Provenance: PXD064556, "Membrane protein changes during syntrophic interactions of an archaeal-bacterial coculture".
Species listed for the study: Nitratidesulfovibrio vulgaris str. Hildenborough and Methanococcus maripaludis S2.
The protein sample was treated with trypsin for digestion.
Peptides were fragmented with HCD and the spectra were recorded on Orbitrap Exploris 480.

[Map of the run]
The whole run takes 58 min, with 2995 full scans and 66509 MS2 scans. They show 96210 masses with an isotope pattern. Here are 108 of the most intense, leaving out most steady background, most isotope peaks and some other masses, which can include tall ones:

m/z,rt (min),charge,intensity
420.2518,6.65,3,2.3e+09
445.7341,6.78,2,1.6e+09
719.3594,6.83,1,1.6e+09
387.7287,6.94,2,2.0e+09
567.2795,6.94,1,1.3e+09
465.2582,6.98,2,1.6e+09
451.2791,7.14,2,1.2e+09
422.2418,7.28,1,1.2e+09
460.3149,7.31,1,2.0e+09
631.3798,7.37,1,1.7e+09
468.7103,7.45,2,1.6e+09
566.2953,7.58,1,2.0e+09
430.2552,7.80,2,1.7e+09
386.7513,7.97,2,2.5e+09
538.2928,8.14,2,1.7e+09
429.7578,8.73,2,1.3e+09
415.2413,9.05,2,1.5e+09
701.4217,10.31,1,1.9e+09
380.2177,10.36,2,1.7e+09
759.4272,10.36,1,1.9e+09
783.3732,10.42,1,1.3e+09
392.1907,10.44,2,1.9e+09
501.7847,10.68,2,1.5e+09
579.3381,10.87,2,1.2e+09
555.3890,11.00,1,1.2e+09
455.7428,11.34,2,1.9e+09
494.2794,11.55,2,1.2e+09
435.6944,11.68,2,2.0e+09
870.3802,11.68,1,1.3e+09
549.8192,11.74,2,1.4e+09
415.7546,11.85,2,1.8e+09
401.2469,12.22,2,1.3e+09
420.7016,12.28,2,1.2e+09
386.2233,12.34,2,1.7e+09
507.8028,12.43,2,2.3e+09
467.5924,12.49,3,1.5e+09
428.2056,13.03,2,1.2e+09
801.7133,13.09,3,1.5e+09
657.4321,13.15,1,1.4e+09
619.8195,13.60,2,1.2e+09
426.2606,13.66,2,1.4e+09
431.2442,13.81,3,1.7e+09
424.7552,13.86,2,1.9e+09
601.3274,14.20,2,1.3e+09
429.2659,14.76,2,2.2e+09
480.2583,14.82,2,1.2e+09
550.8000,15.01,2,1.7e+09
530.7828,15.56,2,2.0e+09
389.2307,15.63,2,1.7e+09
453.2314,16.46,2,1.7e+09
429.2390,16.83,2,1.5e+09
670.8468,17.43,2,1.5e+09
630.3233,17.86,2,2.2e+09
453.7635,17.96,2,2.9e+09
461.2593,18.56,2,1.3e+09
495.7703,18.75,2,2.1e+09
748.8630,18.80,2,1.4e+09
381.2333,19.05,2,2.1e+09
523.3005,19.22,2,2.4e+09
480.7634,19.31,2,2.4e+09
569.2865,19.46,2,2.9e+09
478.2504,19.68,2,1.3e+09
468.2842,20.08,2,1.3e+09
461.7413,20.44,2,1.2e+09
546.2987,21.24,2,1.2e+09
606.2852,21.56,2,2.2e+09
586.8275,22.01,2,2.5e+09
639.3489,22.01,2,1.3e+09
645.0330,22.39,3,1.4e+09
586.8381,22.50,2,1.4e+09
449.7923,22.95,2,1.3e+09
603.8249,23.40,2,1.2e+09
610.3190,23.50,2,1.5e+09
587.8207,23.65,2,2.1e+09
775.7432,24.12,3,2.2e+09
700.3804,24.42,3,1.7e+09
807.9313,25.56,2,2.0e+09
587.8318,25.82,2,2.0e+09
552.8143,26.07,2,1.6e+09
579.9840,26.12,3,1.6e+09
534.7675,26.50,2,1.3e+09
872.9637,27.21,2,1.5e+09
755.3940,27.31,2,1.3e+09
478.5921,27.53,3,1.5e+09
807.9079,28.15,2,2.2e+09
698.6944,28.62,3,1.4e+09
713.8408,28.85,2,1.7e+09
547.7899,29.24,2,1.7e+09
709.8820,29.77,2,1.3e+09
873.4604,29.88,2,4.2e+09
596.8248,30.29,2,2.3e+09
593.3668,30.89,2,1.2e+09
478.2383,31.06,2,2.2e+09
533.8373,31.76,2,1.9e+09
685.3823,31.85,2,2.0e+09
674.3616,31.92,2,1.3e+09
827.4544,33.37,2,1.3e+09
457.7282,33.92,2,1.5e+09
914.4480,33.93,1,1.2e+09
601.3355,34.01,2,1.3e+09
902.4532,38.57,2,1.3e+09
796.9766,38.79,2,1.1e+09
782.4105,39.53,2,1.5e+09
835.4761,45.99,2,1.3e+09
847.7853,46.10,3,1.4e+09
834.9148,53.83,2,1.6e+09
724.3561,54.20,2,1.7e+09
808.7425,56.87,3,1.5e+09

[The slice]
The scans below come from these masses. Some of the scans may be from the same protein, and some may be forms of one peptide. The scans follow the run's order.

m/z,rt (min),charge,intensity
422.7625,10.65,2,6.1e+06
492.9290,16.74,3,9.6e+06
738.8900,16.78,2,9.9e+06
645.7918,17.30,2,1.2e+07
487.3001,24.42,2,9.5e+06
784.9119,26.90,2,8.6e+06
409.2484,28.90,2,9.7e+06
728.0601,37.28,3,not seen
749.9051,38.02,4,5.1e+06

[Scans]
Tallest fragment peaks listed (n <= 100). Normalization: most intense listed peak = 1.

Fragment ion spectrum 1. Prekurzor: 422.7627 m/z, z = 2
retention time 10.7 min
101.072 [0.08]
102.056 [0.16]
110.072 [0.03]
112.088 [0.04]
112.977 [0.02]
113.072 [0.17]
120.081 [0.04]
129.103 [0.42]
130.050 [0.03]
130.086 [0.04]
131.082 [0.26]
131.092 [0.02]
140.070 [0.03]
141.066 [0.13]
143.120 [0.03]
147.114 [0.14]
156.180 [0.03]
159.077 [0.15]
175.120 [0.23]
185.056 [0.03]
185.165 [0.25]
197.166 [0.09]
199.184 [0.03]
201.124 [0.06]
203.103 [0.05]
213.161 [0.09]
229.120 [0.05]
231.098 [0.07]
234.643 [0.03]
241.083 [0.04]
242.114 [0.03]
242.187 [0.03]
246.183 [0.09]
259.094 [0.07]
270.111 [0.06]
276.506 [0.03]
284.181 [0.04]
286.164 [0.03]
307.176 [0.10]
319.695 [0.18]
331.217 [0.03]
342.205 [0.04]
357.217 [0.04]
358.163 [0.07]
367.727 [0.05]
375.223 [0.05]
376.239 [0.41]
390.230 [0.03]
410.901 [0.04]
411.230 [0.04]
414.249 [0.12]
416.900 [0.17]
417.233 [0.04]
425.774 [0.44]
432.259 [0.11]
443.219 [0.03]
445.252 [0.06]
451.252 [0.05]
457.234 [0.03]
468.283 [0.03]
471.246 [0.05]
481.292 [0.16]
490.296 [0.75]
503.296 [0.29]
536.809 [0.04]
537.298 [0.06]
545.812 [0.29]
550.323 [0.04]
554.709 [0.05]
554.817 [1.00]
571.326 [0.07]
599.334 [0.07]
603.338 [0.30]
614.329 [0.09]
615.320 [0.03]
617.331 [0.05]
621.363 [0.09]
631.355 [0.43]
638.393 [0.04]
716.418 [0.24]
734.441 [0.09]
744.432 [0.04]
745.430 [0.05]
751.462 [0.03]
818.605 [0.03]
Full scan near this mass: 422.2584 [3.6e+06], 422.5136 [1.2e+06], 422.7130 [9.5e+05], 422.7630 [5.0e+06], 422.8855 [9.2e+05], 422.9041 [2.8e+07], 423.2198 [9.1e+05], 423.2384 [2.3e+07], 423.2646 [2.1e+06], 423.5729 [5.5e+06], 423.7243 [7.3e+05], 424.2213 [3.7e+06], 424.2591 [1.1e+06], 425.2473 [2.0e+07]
Explained peaks: 147.114: y1, 246.183: y2, 375.223: y3, 603.338: y5, 716.418: y6, 242.187: b2, 599.334: b5, 129.103: y1-H2O, 130.086: y1-NH3, 357.217: y3-H2O, 414.249: p-NH3++, 102.056: imm(E)
Proposed sequence: KIIDEVK
Certainty: very low, 35%
Could also be: KLIDEVK (very low, 35%); other (very low, 30%)
I/L variants: identical fragment masses.

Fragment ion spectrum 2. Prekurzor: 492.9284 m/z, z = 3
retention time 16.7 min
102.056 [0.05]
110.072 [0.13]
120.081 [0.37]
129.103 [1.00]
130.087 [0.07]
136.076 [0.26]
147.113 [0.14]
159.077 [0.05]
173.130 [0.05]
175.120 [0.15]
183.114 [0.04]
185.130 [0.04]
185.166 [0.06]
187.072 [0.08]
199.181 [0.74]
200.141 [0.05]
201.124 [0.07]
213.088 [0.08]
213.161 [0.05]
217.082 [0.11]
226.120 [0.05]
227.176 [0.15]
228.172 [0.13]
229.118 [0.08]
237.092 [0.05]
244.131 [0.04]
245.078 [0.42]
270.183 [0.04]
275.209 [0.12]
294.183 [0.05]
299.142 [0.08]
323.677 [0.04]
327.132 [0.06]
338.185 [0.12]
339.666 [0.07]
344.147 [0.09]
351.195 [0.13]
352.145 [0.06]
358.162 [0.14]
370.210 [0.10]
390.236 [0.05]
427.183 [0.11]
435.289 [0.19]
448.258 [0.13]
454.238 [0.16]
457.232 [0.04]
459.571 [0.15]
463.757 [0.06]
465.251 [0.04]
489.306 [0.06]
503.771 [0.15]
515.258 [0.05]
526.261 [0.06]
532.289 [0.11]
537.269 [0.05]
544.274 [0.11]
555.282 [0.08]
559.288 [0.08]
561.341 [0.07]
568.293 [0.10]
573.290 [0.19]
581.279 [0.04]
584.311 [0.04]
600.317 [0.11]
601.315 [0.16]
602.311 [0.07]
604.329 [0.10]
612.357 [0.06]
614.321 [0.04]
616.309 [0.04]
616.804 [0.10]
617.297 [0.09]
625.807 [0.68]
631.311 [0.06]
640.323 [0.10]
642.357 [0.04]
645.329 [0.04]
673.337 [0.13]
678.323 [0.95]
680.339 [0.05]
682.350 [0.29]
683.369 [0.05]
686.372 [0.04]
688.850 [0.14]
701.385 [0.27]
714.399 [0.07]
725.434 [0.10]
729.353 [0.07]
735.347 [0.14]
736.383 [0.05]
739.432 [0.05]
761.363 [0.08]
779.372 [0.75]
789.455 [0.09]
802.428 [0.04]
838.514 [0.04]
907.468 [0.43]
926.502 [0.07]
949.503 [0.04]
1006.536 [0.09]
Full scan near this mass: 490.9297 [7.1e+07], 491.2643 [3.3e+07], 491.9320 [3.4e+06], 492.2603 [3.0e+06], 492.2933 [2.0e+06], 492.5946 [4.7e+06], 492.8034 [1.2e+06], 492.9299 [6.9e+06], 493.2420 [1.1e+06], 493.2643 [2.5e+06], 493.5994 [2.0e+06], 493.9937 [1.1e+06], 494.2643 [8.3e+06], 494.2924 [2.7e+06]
Explained peaks: 338.185: y2, 678.323: y5, 339.666: y5++, 779.372: y6, 907.468: y7, 454.238: y7++, 1006.536: y8, 503.771: y8++, 568.293: y9++, 625.807: y10++, 682.350: y11++, 227.176: b2, 761.363: y6-H2O, 559.288: y9-H2O++, 616.804: y10-H2O++, 617.297: y10-NH3++, 199.181: a2, 201.124: ID-CO internal, 217.082: DE-CO internal, 226.120: PQ internal, 228.172: VK internal, 229.118: ID internal, 245.078: DE internal, 344.147: DEV internal, 358.162: IDE internal, 457.232: IDEV internal, 102.056: imm(E), 136.076: imm(Y)
Proposed sequence: IIDEVKTPQDRY
Certainty: low, 50%
Could also be: LIDEVKTPQDRY (low, 50%)
I/L variants: identical fragment masses.

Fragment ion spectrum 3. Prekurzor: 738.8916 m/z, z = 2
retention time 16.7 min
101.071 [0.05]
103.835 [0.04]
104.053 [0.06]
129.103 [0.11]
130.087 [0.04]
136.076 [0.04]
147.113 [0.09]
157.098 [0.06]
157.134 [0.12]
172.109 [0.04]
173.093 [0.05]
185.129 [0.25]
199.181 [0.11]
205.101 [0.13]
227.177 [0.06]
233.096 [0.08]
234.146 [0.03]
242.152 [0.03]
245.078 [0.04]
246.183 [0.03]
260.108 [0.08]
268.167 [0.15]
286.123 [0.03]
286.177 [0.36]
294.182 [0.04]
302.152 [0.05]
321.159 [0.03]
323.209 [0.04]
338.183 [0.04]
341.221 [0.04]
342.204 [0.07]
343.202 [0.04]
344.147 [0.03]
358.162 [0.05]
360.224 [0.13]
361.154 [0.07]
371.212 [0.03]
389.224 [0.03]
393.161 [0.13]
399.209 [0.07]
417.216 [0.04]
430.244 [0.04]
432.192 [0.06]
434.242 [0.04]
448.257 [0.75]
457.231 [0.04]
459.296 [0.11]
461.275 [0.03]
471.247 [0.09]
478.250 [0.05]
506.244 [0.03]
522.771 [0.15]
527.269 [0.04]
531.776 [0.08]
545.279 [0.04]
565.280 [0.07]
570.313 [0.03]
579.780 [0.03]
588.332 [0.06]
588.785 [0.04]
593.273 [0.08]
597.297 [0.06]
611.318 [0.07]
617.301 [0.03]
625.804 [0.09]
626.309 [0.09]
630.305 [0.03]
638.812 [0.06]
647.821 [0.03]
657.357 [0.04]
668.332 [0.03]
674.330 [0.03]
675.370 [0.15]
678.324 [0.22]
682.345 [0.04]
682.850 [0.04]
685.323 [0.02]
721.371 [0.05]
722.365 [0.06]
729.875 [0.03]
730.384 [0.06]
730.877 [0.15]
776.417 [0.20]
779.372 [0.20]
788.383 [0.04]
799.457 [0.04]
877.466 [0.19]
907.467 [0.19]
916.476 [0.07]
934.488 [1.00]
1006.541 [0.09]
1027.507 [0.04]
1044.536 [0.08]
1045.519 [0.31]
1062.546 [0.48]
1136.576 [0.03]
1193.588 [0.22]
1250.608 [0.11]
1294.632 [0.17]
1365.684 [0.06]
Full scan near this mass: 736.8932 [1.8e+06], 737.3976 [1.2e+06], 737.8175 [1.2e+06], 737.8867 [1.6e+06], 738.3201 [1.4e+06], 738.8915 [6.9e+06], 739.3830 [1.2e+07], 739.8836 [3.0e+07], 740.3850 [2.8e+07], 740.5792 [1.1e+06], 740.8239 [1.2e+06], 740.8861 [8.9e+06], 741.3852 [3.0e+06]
Explained peaks: 338.183: y2, 678.324: y5, 779.372: y6, 907.467: y7, 1006.541: y8, 1250.608: y10, 625.804: y10++, 682.345: y11++, 227.177: b2, 342.204: b3, 471.247: b4, 570.313: b5, 799.457: b7, 321.159: y2-NH3, 617.301: y10-NH3++, 199.181: a2, 730.384: p-NH3++, 101.071: imm(Q), 136.076: imm(Y), 626.309: y10++ isotope, 682.850: y11++ isotope
Proposed sequence: IIDEVKTPQDRY
Certainty: low, 50%
Could also be: LIDEVKTPQDRY (low, 50%)
I/L variants: identical fragment masses.
Probable second peptide in the scan: IATMQGTTSEVNVK, 2+, precursor 739.88. Ions: 147.113: y1, 185.129: b2, 246.183: y2, 286.177: b3, 360.224: y3, 417.216: b4, 459.296: y4, 545.279: b5, 675.370: y6, 776.417: y7, 877.466: y8, 934.488: y9, 1062.546: y10, 1193.588: y11, 1294.632: y12

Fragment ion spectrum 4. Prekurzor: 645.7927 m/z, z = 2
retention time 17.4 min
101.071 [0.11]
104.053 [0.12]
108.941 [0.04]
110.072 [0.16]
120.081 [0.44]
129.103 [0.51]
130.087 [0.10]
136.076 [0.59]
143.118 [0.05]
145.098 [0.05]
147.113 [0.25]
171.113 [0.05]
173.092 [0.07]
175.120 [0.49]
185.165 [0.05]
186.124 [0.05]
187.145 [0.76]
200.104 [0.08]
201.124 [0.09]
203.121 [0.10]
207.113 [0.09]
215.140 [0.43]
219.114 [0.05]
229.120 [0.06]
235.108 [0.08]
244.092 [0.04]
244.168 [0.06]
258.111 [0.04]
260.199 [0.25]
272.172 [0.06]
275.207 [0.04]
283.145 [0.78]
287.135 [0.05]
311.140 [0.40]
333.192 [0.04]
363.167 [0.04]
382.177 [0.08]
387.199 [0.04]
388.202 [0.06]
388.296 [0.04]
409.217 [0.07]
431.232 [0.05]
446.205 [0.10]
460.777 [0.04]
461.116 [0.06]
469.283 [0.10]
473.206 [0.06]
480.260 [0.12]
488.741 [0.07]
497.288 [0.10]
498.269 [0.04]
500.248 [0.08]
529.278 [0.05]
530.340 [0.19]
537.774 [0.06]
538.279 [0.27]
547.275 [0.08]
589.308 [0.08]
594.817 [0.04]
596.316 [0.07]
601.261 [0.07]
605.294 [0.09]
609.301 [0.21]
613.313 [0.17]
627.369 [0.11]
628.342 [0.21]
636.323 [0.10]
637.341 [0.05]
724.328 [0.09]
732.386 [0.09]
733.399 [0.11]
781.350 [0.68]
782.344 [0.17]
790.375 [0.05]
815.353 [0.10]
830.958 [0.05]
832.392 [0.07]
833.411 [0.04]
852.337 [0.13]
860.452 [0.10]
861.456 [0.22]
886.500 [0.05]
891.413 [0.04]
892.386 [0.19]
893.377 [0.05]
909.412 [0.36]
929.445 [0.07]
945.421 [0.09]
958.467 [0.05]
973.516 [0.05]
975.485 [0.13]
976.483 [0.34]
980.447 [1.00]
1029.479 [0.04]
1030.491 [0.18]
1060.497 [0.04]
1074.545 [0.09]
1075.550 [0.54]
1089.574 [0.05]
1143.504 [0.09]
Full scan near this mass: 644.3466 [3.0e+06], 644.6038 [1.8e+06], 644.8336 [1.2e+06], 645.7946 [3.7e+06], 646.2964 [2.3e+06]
Explained peaks: 175.120: y1, 409.217: y3, 480.260: y4, 609.301: y5, 724.328: y6, 781.350: y7, 909.412: y8, 980.447: y9, 1143.504: y10, 311.140: b2, 382.177: b3, 892.386: y8-NH3, 446.205: y8-H2O++, 283.145: a2, 363.167: YAQ internal, 101.071: imm(Q), 120.081: imm(F), 136.076: imm(Y)
Proposed sequence: FYAQGDEAYAR
Certainty: high, 99%

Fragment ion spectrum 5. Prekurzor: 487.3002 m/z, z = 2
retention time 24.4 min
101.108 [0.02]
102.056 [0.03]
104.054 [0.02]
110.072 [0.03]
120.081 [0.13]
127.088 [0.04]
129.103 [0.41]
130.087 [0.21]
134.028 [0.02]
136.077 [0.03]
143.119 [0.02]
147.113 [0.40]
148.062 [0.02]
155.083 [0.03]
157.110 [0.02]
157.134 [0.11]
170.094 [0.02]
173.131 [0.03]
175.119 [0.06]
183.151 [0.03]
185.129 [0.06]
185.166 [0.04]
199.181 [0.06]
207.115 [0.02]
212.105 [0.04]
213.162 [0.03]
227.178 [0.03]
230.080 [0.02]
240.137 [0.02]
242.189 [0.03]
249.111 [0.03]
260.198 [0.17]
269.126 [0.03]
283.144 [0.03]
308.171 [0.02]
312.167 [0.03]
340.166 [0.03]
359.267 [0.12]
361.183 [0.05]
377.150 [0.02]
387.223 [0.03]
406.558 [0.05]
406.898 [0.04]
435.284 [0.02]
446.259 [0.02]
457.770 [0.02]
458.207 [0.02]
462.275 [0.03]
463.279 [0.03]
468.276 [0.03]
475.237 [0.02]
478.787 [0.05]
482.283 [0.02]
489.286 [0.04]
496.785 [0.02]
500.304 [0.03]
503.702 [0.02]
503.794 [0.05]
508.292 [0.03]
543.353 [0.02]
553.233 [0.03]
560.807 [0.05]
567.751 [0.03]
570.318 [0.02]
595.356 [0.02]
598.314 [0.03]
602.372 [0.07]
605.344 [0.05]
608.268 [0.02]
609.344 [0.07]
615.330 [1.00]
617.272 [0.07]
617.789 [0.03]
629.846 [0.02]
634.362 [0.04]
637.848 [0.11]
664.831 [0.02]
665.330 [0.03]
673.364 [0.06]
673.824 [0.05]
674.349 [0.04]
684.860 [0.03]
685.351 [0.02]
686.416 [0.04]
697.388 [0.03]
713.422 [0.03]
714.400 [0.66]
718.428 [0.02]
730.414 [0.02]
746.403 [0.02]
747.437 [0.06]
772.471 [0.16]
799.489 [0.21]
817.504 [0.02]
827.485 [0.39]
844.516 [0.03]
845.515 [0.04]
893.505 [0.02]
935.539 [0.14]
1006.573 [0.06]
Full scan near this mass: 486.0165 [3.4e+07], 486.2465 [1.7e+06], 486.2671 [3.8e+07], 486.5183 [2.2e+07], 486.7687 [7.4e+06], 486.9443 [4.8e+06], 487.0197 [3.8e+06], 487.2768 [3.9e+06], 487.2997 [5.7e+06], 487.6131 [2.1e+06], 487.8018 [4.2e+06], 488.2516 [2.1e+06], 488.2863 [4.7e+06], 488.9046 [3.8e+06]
Explained peaks: 147.113: y1, 260.198: y2, 359.267: y3, 387.223: b3, 500.304: b4, 615.330: b5, 308.171: b5++, 714.400: b6, 827.485: b7, 129.103: y1-H2O, 130.087: y1-NH3, 242.189: y2-H2O, 799.489: a7, 478.787: p-NH3++, 185.166: VL-CO internal, 213.162: VL internal, 101.108: imm(K), 104.054: imm(M)
Proposed sequence: RMVLDVLK
Certainty: medium, 75%
Could also be: other (very low, 25%)
Probable second peptide in the scan: IAGPNAYGLLKGER, 3+, precursor 486.94. Ions: 175.119: y1, 185.129: b2, 361.183: y3, 772.471: y7, 935.539: y8, 1006.573: y9

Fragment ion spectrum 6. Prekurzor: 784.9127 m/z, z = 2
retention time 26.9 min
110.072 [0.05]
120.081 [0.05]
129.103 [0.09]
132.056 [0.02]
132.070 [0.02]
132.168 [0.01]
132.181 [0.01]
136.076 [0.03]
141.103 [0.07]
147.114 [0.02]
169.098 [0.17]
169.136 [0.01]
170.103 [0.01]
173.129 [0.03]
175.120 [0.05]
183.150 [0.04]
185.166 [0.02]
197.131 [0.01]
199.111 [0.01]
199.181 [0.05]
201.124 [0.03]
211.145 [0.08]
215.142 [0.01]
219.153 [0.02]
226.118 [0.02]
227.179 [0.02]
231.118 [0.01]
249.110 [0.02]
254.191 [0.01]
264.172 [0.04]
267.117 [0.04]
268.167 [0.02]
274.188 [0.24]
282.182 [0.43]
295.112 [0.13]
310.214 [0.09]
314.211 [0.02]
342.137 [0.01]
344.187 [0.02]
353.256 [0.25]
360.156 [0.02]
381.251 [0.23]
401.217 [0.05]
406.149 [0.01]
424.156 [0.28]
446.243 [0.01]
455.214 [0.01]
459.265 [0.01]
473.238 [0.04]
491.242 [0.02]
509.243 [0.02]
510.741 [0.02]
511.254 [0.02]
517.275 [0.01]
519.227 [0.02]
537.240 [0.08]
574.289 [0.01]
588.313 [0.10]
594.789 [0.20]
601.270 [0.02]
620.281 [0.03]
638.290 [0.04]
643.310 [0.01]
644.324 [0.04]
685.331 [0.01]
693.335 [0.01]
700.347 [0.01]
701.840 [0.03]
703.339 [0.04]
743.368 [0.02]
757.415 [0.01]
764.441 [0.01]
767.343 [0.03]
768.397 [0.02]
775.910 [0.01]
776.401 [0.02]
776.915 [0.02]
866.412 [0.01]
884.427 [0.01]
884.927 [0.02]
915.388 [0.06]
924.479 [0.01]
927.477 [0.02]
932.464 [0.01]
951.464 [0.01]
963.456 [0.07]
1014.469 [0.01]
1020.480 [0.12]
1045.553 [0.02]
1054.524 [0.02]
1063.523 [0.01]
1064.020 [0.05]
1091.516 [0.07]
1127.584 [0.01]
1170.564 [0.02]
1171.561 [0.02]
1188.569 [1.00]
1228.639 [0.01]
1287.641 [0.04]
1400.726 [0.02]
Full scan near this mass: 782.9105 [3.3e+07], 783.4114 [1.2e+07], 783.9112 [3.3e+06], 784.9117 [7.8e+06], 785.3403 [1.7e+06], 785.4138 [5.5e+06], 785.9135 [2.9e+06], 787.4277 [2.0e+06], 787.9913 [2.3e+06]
Explained peaks: 175.120: y1, 274.188: y2, 517.275: y5, 588.313: y6, 703.339: y7, 866.412: y8, 963.456: y9, 1020.480: y10, 510.741: y10++, 1091.516: y11, 1188.569: y12, 594.789: y12++, 1287.641: y13, 644.324: y13++, 1400.726: y14, 169.098: b2, 282.182: b3, 381.251: b4, 685.331: y7-H2O, 1170.564: y12-H2O, 264.172: b3-H2O, 141.103: a2, 254.191: a3, 353.256: a4, 775.910: p-H2O++, 776.401: p-NH3++, 169.136: VP-CO internal, 183.150: PL-CO internal, 197.131: VP internal, 211.145: PL internal, 226.118: PAG internal, 268.167: VPA internal, 310.214: PLV internal, 136.076: imm(Y), 170.103: b2 isotope, 1171.561: y12-H2O isotope
Proposed sequence: APLVPAGPYDAAGDVR
Certainty: high, 99%

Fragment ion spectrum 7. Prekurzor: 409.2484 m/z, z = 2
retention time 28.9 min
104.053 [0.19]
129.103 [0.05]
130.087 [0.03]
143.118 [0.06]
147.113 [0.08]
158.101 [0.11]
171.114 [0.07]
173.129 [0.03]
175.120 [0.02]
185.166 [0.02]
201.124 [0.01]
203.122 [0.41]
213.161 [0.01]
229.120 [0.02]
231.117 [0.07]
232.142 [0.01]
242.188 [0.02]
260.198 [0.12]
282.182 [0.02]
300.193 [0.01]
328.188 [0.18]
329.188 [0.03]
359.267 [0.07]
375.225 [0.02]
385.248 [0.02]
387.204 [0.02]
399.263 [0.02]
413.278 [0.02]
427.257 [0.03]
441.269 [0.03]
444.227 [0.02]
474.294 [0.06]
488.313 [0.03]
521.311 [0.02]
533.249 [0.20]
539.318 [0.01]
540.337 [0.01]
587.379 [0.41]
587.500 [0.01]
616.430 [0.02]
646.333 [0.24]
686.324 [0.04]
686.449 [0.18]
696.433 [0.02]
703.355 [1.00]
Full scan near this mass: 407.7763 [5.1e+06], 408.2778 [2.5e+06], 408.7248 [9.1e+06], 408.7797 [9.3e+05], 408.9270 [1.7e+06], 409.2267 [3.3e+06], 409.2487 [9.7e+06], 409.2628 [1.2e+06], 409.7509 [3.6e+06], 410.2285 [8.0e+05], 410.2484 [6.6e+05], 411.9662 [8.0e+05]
Explained peaks: 147.113: y1, 260.198: y2, 359.267: y3, 474.294: y4, 587.379: y5, 686.449: y6, 231.117: b2, 129.103: y1-H2O, 130.087: y1-NH3, 242.188: y2-H2O, 203.122: a2, 328.188: VLD internal, 427.257: VLDV internal, 441.269: LDVL internal, 104.053: imm(M)
Proposed sequence: MVLDVLK
Certainty: high, 99%

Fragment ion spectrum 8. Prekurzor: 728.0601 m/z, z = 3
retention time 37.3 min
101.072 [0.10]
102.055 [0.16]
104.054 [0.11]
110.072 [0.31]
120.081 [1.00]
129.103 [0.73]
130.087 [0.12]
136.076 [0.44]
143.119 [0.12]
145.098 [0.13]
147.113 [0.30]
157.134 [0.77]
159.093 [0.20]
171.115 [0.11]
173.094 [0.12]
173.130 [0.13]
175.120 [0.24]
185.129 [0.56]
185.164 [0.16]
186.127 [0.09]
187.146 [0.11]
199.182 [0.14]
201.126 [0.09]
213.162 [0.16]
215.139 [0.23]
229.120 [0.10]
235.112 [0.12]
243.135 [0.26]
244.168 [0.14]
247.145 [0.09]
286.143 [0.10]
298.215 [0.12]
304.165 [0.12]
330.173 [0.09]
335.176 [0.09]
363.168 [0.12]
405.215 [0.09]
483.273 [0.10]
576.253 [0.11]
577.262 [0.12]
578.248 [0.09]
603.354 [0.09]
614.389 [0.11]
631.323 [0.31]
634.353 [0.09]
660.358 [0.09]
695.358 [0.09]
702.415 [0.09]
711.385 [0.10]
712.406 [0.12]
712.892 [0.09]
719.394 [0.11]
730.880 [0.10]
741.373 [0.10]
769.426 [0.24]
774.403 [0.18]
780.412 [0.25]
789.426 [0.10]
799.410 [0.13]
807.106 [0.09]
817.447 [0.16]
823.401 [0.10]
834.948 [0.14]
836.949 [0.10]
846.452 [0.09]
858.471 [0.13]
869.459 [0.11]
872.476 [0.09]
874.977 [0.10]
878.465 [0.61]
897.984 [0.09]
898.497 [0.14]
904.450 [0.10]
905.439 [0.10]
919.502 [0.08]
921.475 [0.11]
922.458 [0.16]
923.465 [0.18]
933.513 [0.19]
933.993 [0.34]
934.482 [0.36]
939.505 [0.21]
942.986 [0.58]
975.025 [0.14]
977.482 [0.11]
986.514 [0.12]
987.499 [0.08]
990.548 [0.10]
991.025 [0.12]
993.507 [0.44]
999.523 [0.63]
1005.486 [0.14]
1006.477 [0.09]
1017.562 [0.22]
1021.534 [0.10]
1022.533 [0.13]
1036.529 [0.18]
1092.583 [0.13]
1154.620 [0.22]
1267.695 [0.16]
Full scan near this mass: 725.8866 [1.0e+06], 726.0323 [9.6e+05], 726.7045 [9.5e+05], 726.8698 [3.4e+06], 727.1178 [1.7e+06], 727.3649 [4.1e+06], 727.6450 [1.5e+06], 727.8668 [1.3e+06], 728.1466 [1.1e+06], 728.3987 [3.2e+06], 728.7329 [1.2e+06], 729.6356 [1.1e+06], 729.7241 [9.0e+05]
Explained peaks: 147.113: y1, 702.415: y7, 817.447: y8, 1017.562: y10, 1154.620: y11, 1267.695: y12, 634.353: y12++, 712.406: y14++, 769.426: y15++, 834.948: y16++, 878.465: y17++, 942.986: y18++, 999.523: y19++, 185.129: b2, 298.215: b3, 129.103: y1-H2O, 130.087: y1-NH3, 869.459: y17-H2O++, 934.482: y18-NH3++, 991.025: y19-NH3++, 741.373: b7-H2O, 157.134: a2, 102.055: imm(E), 104.054: imm(M), 110.072: imm(H)
Proposed sequence: AIIESMNGVIHSIDEVAAGKK
Certainty: high, 99%

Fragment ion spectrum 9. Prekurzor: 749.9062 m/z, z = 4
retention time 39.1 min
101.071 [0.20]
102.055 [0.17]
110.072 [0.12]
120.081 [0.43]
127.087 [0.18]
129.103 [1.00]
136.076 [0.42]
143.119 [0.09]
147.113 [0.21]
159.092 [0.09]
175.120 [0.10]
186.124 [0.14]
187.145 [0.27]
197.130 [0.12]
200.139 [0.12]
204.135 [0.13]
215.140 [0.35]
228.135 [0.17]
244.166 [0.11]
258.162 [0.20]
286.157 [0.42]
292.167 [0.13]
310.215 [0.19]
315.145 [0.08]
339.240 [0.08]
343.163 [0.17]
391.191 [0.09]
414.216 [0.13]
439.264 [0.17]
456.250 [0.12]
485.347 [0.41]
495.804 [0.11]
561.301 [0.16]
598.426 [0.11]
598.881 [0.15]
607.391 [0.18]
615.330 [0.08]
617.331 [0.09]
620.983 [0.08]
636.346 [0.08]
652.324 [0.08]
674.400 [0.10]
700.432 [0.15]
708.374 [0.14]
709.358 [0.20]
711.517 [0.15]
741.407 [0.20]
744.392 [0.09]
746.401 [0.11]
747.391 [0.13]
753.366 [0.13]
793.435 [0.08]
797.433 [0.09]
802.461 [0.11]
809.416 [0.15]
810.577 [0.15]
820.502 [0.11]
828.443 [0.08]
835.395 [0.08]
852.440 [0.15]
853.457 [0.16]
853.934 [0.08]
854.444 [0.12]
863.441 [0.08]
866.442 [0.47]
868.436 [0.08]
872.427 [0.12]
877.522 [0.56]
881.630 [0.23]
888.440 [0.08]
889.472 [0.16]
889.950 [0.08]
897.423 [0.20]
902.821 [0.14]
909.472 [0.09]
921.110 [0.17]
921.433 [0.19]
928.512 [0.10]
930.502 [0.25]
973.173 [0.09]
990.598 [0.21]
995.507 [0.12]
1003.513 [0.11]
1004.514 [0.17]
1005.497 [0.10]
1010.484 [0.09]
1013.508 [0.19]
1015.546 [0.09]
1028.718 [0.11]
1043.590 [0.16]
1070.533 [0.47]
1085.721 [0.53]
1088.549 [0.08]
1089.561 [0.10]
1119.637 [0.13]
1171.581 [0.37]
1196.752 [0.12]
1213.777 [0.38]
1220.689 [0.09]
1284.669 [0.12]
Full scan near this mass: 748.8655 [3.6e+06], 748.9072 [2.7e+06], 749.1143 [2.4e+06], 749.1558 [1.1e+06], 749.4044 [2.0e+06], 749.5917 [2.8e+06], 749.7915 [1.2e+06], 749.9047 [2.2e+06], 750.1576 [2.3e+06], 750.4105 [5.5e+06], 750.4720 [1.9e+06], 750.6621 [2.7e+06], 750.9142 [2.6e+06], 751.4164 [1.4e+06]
Explained peaks: nothing assigned
Proposed sequence: no peptide assigned

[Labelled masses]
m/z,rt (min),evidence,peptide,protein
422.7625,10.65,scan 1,KIIDEVK (only a guess),"DUF211 domain-containing protein (Q6M042), if the peptide is right"
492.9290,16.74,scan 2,IIDEVKTPQDRY (I or L uncertain),DUF211 domain-containing protein (Q6M042)
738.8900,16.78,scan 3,IIDEVKTPQDRY (I or L uncertain),DUF211 domain-containing protein (Q6M042)
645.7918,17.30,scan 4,FYAQGDEAYAR,YhcH/YjgK/YiaL family protein (Q729P2)
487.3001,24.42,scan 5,RMVLDVLK (uncertain),"DUF211 domain-containing protein (Q6M042), if the peptide is right"
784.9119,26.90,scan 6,APLVPAGPYDAAGDVR,YhcH/YjgK/YiaL family protein (Q729P2)
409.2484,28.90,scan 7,MVLDVLK,DUF211 domain-containing protein (Q6M042)
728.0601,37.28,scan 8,AIIESMNGVIHSIDEVAAGKK,DUF211 domain-containing protein (Q6M042)
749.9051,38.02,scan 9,unlabelled,-

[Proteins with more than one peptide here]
- Scans 2, 3, 7 and 8: 3 peptides of DUF211 domain-containing protein (MMP0429, Q6M042, Methanococcus maripaludis). These scans cover residues 7-13 and 65-97 of its 97 residues. Scans 1 and 5 may belong here too.
- Scans 4 and 6: 2 peptides of YhcH/YjgK/YiaL family protein (DVU_2308, Q729P2, Nitratidesulfovibrio vulgaris). These scans cover residues 86-112 of its 163 residues.